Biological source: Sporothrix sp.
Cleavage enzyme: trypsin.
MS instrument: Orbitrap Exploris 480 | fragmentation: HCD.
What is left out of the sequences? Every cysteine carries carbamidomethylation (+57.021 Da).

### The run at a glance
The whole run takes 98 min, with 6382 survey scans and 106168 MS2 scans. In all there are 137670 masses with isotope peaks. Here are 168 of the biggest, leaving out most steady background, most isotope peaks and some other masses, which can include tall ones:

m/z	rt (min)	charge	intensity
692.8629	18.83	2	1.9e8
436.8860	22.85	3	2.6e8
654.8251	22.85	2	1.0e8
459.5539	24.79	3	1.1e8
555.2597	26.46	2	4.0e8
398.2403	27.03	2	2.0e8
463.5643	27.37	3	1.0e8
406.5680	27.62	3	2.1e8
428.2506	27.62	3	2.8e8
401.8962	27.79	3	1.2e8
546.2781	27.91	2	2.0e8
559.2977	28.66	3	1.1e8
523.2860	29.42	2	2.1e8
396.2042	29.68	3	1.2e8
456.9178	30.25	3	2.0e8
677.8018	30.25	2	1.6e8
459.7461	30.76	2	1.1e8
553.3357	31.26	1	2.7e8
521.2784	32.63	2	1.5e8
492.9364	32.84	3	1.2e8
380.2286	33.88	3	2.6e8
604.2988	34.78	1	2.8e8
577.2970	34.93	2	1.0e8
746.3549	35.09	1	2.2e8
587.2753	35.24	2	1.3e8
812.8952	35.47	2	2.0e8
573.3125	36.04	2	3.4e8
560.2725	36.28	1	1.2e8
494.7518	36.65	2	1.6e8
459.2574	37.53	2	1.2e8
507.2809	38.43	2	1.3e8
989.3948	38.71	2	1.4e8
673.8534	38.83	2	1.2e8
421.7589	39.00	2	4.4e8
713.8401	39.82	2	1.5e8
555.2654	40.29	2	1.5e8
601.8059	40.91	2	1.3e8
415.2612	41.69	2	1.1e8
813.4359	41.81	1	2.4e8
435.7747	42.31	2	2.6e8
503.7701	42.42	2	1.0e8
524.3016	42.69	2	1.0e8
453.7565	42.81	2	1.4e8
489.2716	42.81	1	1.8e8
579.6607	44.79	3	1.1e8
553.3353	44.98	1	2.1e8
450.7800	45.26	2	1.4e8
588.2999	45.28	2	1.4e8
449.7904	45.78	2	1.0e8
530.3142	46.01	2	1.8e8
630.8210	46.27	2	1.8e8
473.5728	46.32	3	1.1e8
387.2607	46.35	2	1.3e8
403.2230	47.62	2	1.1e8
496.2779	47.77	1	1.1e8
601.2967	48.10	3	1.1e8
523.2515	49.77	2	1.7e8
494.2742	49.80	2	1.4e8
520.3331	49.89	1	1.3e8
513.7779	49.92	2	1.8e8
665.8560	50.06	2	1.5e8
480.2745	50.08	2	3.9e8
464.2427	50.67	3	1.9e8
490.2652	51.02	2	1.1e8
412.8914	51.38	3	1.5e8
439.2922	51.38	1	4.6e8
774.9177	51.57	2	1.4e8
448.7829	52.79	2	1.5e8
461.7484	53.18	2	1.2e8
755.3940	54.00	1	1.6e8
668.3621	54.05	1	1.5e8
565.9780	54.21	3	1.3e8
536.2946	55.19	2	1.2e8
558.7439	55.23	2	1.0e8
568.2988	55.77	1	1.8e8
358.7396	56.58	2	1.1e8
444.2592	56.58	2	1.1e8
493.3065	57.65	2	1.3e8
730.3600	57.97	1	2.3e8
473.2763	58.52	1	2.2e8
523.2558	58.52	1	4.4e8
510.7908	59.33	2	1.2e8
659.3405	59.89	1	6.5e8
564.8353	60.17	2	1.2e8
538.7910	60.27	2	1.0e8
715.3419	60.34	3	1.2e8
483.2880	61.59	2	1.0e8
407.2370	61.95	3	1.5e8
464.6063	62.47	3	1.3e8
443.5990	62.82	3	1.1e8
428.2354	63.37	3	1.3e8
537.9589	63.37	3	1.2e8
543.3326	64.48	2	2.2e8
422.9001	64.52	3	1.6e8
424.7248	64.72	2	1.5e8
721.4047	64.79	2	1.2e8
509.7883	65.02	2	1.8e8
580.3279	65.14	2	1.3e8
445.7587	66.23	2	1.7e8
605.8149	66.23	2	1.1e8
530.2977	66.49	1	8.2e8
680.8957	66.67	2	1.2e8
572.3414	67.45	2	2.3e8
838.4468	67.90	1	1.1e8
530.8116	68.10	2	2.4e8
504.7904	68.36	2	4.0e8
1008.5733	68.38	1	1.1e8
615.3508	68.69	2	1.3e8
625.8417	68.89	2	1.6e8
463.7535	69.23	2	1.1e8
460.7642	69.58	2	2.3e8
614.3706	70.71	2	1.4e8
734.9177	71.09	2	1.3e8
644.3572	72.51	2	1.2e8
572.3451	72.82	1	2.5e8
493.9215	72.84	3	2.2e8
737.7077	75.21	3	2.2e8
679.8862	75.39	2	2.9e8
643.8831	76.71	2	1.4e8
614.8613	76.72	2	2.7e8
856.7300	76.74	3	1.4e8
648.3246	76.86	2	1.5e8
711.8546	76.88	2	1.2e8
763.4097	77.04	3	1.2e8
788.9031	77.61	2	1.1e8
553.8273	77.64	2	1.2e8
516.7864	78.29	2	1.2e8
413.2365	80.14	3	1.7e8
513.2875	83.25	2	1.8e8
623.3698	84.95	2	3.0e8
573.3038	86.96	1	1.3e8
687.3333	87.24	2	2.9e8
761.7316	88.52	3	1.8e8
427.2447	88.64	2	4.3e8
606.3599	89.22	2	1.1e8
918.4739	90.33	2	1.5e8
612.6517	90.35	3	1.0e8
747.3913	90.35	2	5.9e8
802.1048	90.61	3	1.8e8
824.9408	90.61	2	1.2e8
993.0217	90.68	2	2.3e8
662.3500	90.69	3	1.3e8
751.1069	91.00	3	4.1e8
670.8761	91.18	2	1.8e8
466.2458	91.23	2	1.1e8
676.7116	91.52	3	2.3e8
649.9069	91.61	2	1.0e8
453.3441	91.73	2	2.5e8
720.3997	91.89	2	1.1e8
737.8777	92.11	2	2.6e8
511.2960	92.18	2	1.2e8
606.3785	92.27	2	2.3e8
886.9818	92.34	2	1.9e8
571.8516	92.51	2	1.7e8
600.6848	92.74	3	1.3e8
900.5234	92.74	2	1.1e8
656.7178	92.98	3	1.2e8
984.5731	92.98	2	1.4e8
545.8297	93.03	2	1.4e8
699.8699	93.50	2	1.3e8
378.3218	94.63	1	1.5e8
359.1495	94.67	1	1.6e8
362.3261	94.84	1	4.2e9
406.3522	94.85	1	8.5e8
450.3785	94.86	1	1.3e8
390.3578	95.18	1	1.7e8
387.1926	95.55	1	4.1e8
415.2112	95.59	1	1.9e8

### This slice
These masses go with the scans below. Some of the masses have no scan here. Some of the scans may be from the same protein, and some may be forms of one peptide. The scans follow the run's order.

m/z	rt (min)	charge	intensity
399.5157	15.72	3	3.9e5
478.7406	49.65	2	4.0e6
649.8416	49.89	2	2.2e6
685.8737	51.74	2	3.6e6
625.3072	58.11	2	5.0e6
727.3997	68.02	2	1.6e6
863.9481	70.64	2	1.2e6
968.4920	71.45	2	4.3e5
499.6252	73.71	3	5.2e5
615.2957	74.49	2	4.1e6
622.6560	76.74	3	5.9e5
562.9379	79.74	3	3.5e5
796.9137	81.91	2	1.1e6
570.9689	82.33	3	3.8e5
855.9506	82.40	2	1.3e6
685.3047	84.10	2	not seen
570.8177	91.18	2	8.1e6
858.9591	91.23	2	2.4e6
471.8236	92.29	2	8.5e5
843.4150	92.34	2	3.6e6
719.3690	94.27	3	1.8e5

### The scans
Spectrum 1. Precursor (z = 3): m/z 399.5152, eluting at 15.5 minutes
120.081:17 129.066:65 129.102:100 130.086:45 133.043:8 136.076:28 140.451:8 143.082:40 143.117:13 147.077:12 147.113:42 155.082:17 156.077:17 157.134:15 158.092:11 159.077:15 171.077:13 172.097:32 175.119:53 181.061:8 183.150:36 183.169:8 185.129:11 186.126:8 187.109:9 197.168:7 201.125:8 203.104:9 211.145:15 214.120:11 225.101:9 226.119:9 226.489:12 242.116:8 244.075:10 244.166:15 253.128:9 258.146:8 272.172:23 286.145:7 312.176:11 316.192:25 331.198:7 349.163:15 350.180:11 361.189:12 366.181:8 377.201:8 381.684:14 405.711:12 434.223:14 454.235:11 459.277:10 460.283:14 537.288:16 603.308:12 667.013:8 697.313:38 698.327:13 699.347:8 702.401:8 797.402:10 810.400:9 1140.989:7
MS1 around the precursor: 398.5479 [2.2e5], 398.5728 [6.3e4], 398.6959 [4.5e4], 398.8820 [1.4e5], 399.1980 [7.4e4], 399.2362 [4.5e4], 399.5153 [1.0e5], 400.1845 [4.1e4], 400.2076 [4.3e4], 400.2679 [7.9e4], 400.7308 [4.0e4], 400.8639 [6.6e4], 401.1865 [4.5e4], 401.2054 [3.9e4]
First choice: ECPICHQPR
Probability: 0.99
Interpreted peaks: [(175.119, "y1"), (272.172, "y2"), (537.288, "y4"), (697.313, "y5"), (349.163, "y5^2"), (810.400, "y6"), (405.711, "y6^2"), (454.235, "y7^2"), (158.092, "y1-NH3"), (133.043, "immonium C(cam)")]

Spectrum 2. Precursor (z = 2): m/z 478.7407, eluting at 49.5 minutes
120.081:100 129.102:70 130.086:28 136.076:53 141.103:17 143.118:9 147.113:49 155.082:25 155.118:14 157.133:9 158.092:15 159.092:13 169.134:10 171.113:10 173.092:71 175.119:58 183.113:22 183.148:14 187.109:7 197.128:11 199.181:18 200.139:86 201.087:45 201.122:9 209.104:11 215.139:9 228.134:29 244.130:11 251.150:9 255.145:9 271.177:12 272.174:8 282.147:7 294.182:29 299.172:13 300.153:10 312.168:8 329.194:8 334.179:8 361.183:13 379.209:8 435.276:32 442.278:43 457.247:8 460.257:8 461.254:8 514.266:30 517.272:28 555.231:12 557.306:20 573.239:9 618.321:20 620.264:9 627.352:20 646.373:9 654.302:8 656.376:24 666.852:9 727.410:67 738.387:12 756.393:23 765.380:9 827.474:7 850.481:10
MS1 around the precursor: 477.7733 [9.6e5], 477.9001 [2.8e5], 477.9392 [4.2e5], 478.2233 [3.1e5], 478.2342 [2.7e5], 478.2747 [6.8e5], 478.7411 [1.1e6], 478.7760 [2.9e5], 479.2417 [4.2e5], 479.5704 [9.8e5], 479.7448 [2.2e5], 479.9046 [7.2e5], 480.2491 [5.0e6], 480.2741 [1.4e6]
First choice: AEELGYFK
Probability: 0.99
Interpreted peaks: [(147.113, "y1"), (294.182, "y2"), (457.247, "y3"), (514.266, "y4"), (627.352, "y5"), (756.393, "y6"), (201.087, "b2"), (129.102, "y1-H2O"), (130.086, "y1-NH3"), (738.387, "y6-H2O"), (173.092, "a2"), (282.147, "internal-ELG-H2O"), (300.153, "internal-ELG"), (334.179, "internal-LGY"), (120.081, "immonium F"), (136.076, "immonium Y")]

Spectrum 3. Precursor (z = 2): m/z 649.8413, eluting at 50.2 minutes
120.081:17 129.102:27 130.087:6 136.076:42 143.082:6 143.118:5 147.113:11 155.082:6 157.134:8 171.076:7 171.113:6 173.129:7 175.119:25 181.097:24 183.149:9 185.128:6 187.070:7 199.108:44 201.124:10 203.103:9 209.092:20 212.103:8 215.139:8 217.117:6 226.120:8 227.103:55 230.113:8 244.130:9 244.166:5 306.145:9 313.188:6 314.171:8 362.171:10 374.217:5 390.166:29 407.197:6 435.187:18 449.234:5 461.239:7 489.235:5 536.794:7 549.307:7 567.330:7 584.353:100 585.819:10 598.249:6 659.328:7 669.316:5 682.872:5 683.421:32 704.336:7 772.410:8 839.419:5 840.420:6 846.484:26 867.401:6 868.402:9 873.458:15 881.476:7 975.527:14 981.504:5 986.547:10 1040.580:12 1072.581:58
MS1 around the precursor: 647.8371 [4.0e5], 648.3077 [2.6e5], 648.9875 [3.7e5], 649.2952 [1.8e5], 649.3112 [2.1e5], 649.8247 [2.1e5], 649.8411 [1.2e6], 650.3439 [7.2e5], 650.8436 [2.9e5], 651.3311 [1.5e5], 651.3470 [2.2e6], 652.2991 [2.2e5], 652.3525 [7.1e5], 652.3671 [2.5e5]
First choice: EPPEYVPLAQR
Probability: 0.99
Interpreted peaks: [(175.119, "y1"), (374.217, "y3"), (584.353, "y5"), (683.421, "y6"), (846.484, "y7"), (975.527, "y8"), (1072.581, "y9"), (536.794, "y9^2"), (227.103, "b2"), (567.330, "y5-NH3"), (209.092, "b2-H2O"), (306.145, "b3-H2O"), (435.187, "b4-H2O"), (598.249, "b5-H2O"), (199.108, "a2"), (157.134, "internal-LA-CO"), (185.128, "internal-LA"), (313.188, "internal-LAQ"), (390.166, "internal-PEY"), (489.235, "internal-PEYV"), (136.076, "immonium Y")]

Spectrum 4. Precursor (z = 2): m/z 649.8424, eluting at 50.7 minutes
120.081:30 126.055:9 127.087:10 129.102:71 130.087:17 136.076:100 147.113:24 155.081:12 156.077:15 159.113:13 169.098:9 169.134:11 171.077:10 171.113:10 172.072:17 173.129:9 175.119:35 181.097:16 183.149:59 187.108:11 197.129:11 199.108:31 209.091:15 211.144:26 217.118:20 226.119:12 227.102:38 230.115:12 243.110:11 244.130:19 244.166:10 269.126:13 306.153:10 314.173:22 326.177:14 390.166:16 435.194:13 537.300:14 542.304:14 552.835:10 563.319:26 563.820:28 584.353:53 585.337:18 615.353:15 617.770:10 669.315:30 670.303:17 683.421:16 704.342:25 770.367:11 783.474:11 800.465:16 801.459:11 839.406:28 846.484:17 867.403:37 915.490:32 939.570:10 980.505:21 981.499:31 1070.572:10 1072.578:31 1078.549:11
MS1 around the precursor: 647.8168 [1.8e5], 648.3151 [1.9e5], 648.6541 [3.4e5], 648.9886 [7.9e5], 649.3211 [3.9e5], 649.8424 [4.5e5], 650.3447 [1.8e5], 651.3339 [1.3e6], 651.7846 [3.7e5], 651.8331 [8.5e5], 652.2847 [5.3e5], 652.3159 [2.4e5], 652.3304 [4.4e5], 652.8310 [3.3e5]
Same precursor as scan 3. Shared peaks include that scan's b2, y1, y5, y6, y7 and y9.
First choice: EPPEYVPLAQR
Probability: 0.99
Interpreted peaks: [(175.119, "y1"), (584.353, "y5"), (683.421, "y6"), (846.484, "y7"), (1072.578, "y9"), (227.102, "b2"), (209.091, "b2-H2O"), (199.108, "a2"), (390.166, "internal-PEY"), (136.076, "immonium Y")]

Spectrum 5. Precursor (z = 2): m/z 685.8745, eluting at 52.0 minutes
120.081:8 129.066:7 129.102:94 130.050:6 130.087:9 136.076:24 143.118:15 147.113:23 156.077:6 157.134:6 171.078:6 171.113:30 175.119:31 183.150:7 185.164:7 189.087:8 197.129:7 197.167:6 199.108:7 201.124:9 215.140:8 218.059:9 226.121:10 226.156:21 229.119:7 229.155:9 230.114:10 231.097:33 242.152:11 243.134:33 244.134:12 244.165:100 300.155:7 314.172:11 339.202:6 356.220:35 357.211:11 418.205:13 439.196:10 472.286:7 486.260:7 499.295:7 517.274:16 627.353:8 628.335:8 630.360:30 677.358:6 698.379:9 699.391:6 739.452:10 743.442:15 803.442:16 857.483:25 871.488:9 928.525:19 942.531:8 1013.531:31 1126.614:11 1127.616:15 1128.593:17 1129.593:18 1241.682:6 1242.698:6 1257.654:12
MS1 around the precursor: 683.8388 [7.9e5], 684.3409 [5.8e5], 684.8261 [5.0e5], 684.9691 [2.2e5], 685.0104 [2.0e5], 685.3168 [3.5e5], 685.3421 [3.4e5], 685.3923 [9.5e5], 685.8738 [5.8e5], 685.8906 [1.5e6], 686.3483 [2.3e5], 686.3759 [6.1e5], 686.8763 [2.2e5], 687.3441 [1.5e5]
First choice: IGANSANILVQDR
Probability: 0.99
Interpreted peaks: [(175.119, "y1"), (418.205, "y3"), (517.274, "y4"), (630.360, "y5"), (743.442, "y6"), (857.483, "y7"), (928.525, "y8"), (1129.593, "y10"), (1257.654, "y12"), (171.113, "b2"), (242.152, "b3"), (143.118, "a2"), (677.358, "precursor-NH3^2")]

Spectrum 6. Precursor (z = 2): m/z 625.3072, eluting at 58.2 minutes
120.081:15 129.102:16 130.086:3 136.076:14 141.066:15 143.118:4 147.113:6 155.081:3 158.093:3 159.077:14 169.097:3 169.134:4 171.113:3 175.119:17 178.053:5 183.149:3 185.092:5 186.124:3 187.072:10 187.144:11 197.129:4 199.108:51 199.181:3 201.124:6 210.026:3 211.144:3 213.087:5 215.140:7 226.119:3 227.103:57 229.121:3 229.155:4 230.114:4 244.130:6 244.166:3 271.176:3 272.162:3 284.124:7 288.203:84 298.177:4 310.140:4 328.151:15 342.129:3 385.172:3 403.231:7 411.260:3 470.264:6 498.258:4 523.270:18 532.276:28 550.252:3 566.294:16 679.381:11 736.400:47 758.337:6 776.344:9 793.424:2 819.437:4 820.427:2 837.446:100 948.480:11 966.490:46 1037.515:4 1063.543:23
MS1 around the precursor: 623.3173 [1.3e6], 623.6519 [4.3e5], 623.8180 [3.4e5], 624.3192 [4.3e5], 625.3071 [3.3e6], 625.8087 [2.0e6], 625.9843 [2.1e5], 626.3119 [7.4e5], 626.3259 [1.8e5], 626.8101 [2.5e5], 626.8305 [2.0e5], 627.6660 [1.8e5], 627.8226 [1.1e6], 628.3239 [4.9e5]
First choice: ADPETGLYDLR
Probability: 0.99
Interpreted peaks: [(175.119, "y1"), (288.203, "y2"), (403.231, "y3"), (566.294, "y4"), (679.381, "y5"), (736.400, "y6"), (837.446, "y7"), (966.490, "y8"), (1063.543, "y9"), (532.276, "y9^2"), (187.072, "b2"), (284.124, "b3"), (158.093, "y1-NH3"), (271.176, "y2-NH3"), (819.437, "y7-H2O"), (820.427, "y7-NH3"), (948.480, "y8-H2O"), (523.270, "y9-H2O^2"), (159.077, "a2"), (143.118, "internal-GL-CO"), (171.113, "internal-GL"), (185.092, "internal-DP-CO"), (199.108, "internal-PE-CO"), (213.087, "internal-DP"), (227.103, "internal-PE"), (272.162, "internal-TGL"), (310.140, "internal-PET-H2O"), (328.151, "internal-PET"), (342.129, "internal-DPE"), (385.172, "internal-PETG"), (498.258, "internal-PETGL"), (136.076, "immonium Y")]

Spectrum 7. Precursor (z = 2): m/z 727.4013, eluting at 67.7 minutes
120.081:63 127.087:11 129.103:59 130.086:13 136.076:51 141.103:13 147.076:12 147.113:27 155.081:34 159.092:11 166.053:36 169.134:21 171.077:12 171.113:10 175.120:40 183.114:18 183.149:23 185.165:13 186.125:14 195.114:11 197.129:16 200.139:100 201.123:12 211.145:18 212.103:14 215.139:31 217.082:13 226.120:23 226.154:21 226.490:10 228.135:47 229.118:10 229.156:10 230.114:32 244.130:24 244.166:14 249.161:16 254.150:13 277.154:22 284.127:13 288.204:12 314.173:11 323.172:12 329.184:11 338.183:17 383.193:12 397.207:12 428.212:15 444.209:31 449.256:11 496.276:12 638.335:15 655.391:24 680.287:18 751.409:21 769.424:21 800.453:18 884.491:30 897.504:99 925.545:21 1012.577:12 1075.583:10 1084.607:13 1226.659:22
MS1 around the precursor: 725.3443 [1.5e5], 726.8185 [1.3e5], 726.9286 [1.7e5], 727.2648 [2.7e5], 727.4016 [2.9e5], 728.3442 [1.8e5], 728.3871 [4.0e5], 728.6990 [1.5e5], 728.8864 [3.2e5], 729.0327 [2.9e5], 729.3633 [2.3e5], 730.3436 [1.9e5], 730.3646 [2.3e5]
First choice: NITDLPPESNLIK
Probability: 0.99
Interpreted peaks: [(147.113, "y1"), (800.453, "y7"), (897.504, "y8"), (449.256, "y8^2"), (1226.659, "y11"), (228.135, "b2"), (329.184, "b3"), (444.209, "b4"), (129.103, "y1-H2O"), (130.086, "y1-NH3"), (200.139, "a2")]

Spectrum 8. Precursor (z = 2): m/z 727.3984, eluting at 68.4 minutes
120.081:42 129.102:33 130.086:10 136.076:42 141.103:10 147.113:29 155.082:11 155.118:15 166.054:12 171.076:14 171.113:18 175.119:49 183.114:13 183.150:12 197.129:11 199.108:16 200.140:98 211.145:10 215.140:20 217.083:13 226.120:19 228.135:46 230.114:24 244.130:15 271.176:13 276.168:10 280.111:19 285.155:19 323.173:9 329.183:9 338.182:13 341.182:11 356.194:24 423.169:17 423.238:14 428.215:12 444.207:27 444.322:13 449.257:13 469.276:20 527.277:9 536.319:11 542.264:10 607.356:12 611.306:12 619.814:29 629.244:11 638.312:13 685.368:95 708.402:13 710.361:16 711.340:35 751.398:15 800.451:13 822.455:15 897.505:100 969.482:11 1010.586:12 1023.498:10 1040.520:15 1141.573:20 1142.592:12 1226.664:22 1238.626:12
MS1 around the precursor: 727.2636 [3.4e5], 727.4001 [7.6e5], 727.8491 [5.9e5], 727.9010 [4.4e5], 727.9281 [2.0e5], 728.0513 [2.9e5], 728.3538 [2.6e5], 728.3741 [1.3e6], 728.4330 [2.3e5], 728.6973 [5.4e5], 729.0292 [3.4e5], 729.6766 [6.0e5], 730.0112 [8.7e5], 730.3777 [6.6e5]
Same precursor as scan 7. Recurring here: scan 7's b2, b3, b4, y1, y7, y8, y8^2 and y11.
First choice: NITDLPPESNLIK
Probability: 0.99
Interpreted peaks: [(147.113, "y1"), (800.451, "y7"), (897.505, "y8"), (449.257, "y8^2"), (1010.586, "y9"), (1226.664, "y11"), (228.135, "b2"), (329.183, "b3"), (444.207, "b4"), (751.398, "b7"), (129.102, "y1-H2O"), (130.086, "y1-NH3"), (200.140, "a2"), (638.312, "internal-PPESNL")]

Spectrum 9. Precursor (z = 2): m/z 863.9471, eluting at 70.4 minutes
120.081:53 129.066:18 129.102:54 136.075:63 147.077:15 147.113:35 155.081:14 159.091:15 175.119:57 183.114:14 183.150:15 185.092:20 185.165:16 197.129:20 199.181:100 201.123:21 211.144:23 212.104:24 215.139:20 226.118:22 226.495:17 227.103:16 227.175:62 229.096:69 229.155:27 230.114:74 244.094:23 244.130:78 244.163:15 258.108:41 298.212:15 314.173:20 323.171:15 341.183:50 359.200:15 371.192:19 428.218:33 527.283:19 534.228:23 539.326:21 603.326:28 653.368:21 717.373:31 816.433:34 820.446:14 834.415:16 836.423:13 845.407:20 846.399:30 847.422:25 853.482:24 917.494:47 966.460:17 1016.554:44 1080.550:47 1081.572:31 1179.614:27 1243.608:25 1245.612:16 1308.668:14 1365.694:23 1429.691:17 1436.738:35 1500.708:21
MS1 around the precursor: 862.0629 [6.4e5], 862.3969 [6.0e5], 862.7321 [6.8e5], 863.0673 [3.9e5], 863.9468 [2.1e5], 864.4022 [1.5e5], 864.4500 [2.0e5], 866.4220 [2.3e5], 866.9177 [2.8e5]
First choice: LIAGEYYTVNPM(+15.99)AIR
Probability: 0.99
Interpreted peaks: [(175.119, "y1"), (603.326, "y5"), (717.373, "y6"), (816.433, "y7"), (917.494, "y8"), (1080.550, "y9"), (1243.608, "y10"), (1429.691, "y12"), (1500.708, "y13"), (227.175, "b2"), (298.212, "b3"), (539.326, "y5-CH4SO"), (653.368, "y6-CH4SO"), (1016.554, "y9-CH4SO"), (1179.614, "y10-CH4SO"), (199.181, "a2"), (258.108, "internal-AGE"), (371.192, "internal-IAGE"), (136.075, "immonium Y")]

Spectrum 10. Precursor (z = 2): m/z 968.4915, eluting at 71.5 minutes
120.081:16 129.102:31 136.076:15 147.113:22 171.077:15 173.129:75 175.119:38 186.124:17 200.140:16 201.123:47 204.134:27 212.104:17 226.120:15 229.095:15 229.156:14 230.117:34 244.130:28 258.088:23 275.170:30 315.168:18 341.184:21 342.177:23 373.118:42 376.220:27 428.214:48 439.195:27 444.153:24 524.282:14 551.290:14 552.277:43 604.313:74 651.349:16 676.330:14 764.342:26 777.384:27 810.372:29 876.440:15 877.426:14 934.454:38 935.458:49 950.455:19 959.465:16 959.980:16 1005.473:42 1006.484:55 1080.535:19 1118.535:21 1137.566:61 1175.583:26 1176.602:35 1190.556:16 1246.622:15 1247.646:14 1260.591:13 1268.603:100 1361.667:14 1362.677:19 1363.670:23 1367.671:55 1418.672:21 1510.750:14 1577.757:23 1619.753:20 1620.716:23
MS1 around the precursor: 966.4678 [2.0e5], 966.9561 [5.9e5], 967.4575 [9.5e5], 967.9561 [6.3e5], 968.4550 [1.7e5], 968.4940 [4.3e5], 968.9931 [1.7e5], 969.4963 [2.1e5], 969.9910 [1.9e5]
First choice: QVNNLVMGGFVTSSQAQR
Probability: 0.99
Interpreted peaks: [(175.119, "y1"), (676.330, "y6"), (777.384, "y7"), (876.440, "y8"), (1080.535, "y10"), (1137.566, "y11"), (1268.603, "y12"), (1367.671, "y13"), (342.177, "b3"), (1006.484, "y9-NH3"), (1577.757, "y15-NH3"), (439.195, "b4-NH3"), (551.290, "b5-H2O"), (552.277, "b5-NH3"), (651.349, "b6-NH3"), (200.140, "a2"), (959.465, "precursor-H2O^2"), (959.980, "precursor-NH3^2"), (120.081, "immonium F")]

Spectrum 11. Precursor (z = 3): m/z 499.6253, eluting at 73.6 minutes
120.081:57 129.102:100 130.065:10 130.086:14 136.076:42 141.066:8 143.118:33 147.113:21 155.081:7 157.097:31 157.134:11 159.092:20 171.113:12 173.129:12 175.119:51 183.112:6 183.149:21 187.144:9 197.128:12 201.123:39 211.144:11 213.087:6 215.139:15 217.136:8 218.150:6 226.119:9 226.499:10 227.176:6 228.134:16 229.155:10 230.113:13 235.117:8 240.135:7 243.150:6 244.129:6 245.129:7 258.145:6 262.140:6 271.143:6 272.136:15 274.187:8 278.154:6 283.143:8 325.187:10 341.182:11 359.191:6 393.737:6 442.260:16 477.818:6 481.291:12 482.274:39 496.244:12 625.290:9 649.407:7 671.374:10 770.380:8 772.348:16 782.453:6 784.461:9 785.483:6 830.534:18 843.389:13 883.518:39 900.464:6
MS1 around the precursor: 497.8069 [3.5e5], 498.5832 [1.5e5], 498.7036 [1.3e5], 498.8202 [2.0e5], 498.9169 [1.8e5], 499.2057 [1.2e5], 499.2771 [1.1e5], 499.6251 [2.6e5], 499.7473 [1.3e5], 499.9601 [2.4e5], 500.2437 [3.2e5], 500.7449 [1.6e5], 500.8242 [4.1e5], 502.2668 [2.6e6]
First choice: GVGSITVPHLYVVR
Probability: 0.90
Interpreted peaks: [(175.119, "y1"), (274.187, "y2"), (649.407, "y5"), (393.737, "y6^2"), (883.518, "y7"), (442.260, "y7^2"), (157.097, "b2"), (283.143, "b4-H2O"), (129.102, "a2"), (226.119, "internal-VGS-H2O"), (240.135, "internal-GSI-H2O"), (244.129, "internal-VGS"), (258.145, "internal-GSI"), (359.191, "internal-GSIT"), (136.076, "immonium Y")]

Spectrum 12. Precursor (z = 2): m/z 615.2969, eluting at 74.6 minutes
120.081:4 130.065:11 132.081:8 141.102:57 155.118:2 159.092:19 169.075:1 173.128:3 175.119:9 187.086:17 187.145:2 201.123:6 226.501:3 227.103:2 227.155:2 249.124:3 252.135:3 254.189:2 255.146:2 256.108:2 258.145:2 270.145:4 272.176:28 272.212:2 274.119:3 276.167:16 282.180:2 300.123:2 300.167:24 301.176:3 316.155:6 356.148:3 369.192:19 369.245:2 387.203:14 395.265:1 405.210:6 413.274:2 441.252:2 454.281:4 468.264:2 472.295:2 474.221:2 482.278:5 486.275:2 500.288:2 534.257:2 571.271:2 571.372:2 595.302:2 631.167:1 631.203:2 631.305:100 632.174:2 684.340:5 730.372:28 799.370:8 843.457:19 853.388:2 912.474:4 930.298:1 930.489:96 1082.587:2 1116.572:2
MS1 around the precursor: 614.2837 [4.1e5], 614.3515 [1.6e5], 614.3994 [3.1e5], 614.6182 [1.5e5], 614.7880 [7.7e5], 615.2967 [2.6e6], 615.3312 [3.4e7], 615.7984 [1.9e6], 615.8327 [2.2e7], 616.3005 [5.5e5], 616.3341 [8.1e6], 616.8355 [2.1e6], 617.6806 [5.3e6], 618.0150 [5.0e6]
First choice: ESTIDSFFQR
Probability: 0.70
Interpreted peaks: [(175.119, "y1"), (684.340, "y5"), (799.370, "y6"), (912.474, "y7"), (300.123, "b3-H2O"), (120.081, "immonium F")]

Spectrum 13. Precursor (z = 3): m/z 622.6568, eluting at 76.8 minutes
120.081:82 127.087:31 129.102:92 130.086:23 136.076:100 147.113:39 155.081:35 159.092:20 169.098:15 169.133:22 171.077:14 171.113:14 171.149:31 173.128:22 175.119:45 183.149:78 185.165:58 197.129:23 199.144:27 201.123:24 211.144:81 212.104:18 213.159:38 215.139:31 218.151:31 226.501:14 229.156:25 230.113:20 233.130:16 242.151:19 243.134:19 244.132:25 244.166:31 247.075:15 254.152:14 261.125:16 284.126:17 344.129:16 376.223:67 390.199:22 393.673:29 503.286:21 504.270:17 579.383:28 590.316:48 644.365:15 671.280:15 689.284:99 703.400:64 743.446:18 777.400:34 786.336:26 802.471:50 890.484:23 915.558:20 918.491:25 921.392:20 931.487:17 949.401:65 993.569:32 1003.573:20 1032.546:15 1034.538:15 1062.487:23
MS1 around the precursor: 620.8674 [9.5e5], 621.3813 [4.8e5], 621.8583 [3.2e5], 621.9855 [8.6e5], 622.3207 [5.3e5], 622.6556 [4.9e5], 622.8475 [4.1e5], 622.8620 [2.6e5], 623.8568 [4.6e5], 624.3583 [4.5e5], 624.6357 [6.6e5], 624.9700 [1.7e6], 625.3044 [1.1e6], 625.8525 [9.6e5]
First choice: DRGGTSDPYLVLSLGDAK at M+2
Probability: 0.99
Interpreted peaks: [(147.113, "y1"), (218.151, "y2"), (390.199, "y4"), (503.286, "y5"), (590.316, "y6"), (703.400, "y7"), (802.471, "y8"), (915.558, "y9"), (689.284, "b7"), (786.336, "b8"), (393.673, "b8^2"), (949.401, "b9"), (1062.487, "b10"), (129.102, "y1-H2O"), (130.086, "y1-NH3"), (201.123, "y2-NH3"), (671.280, "b7-H2O"), (376.223, "internal-YLV"), (136.076, "immonium Y")]

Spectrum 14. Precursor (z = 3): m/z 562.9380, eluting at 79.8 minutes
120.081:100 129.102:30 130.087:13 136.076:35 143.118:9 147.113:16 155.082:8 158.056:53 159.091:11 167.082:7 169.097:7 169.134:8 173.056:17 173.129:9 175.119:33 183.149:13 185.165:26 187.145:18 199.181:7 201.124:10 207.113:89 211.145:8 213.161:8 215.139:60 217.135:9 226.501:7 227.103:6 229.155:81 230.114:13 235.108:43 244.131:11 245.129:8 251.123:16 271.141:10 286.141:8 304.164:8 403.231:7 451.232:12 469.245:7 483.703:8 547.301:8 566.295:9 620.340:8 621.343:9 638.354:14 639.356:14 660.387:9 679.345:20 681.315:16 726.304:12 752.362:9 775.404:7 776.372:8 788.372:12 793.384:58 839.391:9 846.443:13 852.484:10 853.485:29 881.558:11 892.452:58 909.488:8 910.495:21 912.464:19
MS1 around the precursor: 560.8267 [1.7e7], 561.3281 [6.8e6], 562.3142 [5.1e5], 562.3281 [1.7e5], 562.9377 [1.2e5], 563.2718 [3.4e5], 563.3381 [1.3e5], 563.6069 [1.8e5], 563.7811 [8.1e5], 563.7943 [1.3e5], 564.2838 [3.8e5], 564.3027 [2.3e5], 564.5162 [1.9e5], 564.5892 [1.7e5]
First choice: KGESALSDFADYVER
Probability: 0.95
Interpreted peaks: [(175.119, "y1"), (304.164, "y2"), (403.231, "y3"), (566.295, "y4"), (681.315, "y5"), (752.362, "y6"), (788.372, "b8"), (169.097, "b2-NH3"), (120.081, "immonium F"), (136.076, "immonium Y")]

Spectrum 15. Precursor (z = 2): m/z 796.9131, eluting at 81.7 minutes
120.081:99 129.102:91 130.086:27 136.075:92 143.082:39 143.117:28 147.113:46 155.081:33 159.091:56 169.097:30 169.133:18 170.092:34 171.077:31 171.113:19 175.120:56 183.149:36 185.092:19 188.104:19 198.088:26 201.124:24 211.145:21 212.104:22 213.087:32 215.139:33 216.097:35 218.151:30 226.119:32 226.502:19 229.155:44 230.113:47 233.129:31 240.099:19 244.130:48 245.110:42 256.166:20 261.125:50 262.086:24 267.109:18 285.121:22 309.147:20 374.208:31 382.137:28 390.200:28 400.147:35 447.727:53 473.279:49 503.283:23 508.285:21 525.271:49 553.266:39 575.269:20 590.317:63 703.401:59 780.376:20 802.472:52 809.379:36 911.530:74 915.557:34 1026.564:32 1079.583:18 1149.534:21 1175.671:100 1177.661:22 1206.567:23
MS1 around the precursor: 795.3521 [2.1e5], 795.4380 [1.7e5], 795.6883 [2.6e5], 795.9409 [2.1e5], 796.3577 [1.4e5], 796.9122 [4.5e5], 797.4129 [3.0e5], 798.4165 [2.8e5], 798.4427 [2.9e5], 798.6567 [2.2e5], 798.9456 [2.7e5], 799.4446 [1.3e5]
First choice: GGTSDPYLVLSLGDAK
Probability: 0.99
Interpreted peaks: [(147.113, "y1"), (218.151, "y2"), (390.200, "y4"), (503.283, "y5"), (590.317, "y6"), (703.401, "y7"), (802.472, "y8"), (915.557, "y9"), (1175.671, "y11"), (216.097, "b3"), (129.102, "y1-H2O"), (130.086, "y1-NH3"), (201.124, "y2-NH3"), (198.088, "b3-H2O"), (285.121, "b4-H2O"), (400.147, "b5-H2O"), (188.104, "a3"), (374.208, "internal-PYL"), (473.279, "internal-PYLV"), (136.075, "immonium Y")]

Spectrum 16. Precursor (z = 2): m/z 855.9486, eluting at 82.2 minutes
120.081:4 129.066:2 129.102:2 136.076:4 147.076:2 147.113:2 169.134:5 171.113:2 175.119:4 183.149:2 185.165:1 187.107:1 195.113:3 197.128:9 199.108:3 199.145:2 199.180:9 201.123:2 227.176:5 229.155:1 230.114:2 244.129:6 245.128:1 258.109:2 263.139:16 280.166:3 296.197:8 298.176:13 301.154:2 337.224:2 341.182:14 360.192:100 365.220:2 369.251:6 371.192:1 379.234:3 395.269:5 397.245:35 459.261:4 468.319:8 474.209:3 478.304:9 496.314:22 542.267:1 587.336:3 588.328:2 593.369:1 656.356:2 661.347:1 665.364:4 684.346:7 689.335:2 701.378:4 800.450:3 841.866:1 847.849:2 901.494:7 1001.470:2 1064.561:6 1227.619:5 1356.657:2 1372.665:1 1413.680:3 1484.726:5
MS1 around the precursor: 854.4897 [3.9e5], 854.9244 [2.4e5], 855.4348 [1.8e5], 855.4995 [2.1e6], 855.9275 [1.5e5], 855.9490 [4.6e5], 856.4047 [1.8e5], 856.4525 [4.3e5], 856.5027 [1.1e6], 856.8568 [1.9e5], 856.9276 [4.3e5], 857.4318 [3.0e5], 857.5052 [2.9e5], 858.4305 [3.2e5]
Relative to scan 9, this peptide measures about 16.00 Da lighter. Shared peaks include scan 9's b2 and y1. Shifted by that mass: that scan's y5 to 587.336, y6 to 701.378, y7 to 800.450, y8 to 901.494, y9 to 1064.561.
First choice: LIAGEYYTVNPMAIR
Probability: 0.99
Interpreted peaks: [(175.119, "y1"), (587.336, "y5"), (701.378, "y6"), (800.450, "y7"), (901.494, "y8"), (1064.561, "y9"), (1227.619, "y10"), (1356.657, "y11"), (1413.680, "y12"), (1484.726, "y13"), (227.176, "b2"), (684.346, "y6-NH3"), (337.224, "b4-H2O"), (199.180, "a2"), (136.076, "immonium Y")]

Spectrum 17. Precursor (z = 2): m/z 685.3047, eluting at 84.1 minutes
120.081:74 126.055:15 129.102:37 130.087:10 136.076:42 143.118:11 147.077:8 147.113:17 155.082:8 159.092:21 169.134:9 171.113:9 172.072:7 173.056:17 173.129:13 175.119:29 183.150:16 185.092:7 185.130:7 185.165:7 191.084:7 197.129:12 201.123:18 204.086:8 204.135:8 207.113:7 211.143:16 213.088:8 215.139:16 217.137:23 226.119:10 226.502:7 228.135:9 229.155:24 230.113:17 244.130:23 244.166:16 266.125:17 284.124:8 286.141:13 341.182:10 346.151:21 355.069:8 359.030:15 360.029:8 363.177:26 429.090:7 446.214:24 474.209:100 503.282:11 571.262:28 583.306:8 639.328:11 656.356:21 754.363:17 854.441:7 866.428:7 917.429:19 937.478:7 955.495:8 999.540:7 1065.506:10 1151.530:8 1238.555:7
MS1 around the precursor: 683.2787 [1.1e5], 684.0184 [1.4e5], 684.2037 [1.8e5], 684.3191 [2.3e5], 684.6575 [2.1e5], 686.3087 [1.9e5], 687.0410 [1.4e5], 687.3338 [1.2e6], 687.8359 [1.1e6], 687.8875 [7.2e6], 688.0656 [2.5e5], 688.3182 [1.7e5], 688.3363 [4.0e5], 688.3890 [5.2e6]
First choice: MSSFYGNFFNR
Probability: 0.99
Interpreted peaks: [(175.119, "y1"), (583.306, "y4"), (754.363, "y6"), (917.429, "y7"), (1151.530, "y9"), (1238.555, "y10"), (191.084, "a2"), (120.081, "immonium F"), (136.076, "immonium Y")]

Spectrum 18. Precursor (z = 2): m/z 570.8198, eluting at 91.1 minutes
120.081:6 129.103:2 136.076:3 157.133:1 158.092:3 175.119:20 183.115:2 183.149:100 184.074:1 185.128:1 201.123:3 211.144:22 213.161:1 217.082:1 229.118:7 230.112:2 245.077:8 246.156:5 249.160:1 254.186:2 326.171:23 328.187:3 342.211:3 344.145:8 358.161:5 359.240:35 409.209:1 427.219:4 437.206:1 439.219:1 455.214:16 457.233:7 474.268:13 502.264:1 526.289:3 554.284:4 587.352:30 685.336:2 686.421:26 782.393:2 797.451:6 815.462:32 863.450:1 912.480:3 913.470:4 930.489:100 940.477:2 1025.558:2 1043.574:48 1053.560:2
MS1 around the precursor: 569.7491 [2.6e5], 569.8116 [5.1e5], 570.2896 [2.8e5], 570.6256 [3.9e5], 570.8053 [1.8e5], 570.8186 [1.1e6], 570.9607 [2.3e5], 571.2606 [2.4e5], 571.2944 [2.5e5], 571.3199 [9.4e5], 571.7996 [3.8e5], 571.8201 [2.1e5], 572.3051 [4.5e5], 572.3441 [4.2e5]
First choice: PLDDLDLLAR
Probability: 0.75
Interpreted peaks: [(175.119, "y1"), (246.156, "y2"), (359.240, "y3"), (587.352, "y5"), (815.462, "y7"), (930.489, "y8"), (1043.574, "y9"), (211.144, "b2"), (326.171, "b3"), (554.284, "b5"), (782.393, "b7"), (158.092, "y1-NH3"), (342.211, "y3-NH3"), (797.451, "y7-H2O"), (912.480, "y8-H2O"), (913.470, "y8-NH3"), (457.233, "y8-NH3^2"), (1025.558, "y9-H2O"), (183.149, "a2"), (526.289, "a5"), (157.133, "internal-LA-CO"), (185.128, "internal-LA"), (201.123, "internal-LD-CO"), (229.118, "internal-LD"), (344.145, "internal-LDD")]

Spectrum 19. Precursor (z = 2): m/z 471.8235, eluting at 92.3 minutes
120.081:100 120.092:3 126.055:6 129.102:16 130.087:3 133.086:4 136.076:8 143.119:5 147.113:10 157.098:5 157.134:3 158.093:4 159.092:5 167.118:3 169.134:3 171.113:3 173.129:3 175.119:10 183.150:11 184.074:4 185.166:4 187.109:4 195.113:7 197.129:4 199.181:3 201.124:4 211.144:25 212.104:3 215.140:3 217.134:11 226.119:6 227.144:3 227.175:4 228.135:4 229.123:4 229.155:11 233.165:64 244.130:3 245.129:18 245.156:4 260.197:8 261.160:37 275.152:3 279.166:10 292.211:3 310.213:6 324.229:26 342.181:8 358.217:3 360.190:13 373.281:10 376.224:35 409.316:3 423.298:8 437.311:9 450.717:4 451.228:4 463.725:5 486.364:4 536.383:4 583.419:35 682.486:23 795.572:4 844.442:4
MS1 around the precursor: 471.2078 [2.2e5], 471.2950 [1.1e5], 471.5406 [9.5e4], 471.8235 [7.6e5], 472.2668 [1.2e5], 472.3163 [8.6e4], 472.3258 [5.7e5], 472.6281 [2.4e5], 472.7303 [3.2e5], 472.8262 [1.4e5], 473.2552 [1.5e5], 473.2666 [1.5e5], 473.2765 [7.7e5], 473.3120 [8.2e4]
First choice: FLVPLLLK
Probability: 0.99
Interpreted peaks: [(147.113, "y1"), (260.197, "y2"), (373.281, "y3"), (486.364, "y4"), (583.419, "y5"), (292.211, "y5^2"), (682.486, "y6"), (795.572, "y7"), (261.160, "b2"), (129.102, "y1-H2O"), (130.087, "y1-NH3"), (233.165, "a2"), (169.134, "internal-VP-CO"), (183.150, "internal-PL-CO"), (197.129, "internal-VP"), (199.181, "internal-LL-CO"), (211.144, "internal-PL"), (227.175, "internal-LL"), (310.213, "internal-LVP"), (324.229, "internal-PLL"), (423.298, "internal-LVPL"), (437.311, "internal-PLLL"), (120.081, "immonium F")]

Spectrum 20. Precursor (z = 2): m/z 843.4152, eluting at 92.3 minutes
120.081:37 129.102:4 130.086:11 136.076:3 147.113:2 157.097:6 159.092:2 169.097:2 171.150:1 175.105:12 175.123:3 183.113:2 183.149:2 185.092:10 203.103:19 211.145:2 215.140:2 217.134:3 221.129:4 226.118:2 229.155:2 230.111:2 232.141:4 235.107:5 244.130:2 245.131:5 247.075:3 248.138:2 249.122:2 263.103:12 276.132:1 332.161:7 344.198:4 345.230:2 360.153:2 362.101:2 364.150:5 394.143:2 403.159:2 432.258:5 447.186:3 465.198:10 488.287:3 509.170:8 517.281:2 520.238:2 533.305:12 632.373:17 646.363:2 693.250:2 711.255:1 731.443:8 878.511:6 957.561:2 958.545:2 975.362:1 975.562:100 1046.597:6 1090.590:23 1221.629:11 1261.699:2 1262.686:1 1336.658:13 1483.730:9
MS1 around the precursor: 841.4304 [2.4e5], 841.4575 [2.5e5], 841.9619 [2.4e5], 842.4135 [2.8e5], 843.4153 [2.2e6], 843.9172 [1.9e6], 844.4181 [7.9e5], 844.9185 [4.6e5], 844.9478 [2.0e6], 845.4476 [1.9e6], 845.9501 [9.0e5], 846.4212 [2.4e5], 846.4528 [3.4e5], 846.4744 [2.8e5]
First choice: no peptide assigned

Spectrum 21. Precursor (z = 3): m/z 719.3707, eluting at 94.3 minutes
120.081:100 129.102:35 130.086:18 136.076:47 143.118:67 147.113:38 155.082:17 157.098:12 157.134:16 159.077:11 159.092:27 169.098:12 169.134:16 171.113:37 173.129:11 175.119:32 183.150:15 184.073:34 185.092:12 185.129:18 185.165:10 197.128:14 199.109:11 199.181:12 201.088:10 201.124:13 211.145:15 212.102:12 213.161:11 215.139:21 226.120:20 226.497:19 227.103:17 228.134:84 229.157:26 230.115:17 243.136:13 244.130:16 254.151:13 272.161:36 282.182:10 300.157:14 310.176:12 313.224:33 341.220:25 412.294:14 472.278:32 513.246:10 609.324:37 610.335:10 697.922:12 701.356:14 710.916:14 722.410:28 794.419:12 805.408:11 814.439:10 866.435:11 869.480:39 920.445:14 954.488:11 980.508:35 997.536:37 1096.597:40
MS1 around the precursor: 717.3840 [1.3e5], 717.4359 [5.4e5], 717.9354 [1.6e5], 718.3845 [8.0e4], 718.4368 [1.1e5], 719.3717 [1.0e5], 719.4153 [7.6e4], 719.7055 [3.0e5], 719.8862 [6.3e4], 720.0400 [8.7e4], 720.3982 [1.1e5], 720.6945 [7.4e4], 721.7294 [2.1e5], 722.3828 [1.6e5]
First choice: GPQMVPALLSELDGFEPLDK
Probability: 0.85
Interpreted peaks: [(147.113, "y1"), (472.278, "y4"), (805.408, "y7"), (920.445, "y8"), (155.082, "b2"), (513.246, "b5"), (794.419, "b8"), (129.102, "y1-H2O"), (130.086, "y1-NH3"), (244.130, "y2-H2O"), (120.081, "immonium F")]
Probably mixed in: GLGLVQFIGELYK, charge 2, m/z 718.91; its peaks: b2 171.113, b3 228.134, y2 310.176, b4 341.220, y5 609.324, y6 722.410, y7 869.480, y8 997.536, y9 1096.597

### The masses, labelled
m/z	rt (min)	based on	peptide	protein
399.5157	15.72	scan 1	ECPICHQPR	PSD2
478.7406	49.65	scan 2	AEELGYFK	PSD2
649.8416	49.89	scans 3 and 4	EPPEYVPLAQR	PSD2
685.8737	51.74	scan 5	IGANSANILVQDR	PSD2
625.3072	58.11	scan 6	ADPETGLYDLR	PSD2
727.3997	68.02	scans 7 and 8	NITDLPPESNLIK	PSD2
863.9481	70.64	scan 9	LIAGEYYTVNPM(+15.99)AIR	PSD2
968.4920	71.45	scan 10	QVNNLVMGGFVTSSQAQR	PSD2
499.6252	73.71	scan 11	GVGSITVPHLYVVR	SEC24
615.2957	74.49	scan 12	ESTIDSFFQR (uncertain)	PSD2, if the peptide is right
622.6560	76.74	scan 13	DRGGTSDPYLVLSLGDAK at M+2	PSD2
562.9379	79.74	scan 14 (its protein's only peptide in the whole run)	KGESALSDFADYVER	Tr-type G domain-containing protein (A0ABP0DWH2) (rests on one peptide)
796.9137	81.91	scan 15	GGTSDPYLVLSLGDAK	PSD2
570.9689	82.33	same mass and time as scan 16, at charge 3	LIAGEYYTVNPMAIR	PSD2
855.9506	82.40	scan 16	LIAGEYYTVNPMAIR	PSD2
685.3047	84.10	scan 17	MSSFYGNFFNR	SEC24
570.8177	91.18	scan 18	PLDDLDLLAR (uncertain)	-
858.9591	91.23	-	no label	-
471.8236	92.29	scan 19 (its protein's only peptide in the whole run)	FLVPLLLK	ECM29 (rests on one peptide)
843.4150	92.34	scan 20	no label	-
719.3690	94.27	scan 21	GPQMVPALLSELDGFEPLDK	AFG2

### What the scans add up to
- Scans 1, 2, 3, 4, 5, 6, 7, 8, 9, 10, 13, 15 and 16: 10 peptides of Phosphatidylserine decarboxylase proenzyme 2 (PSD2, A0ABP0BH15, Sporothrix eucalyptigena). These scans cover residues 59-76, 306-318, 399-420, 742-750, 773-790, 807-819, 1002-1016 and 1066-1073 of its 1165 residues. Scan 12 may belong here too.
- Scans 11 and 17: 2 peptides of Protein transport protein SEC24 (SEC24, A0ABP0CTN5, Sporothrix eucalyptigena). These scans cover residues 630-640 and 921-934 of its 973 residues.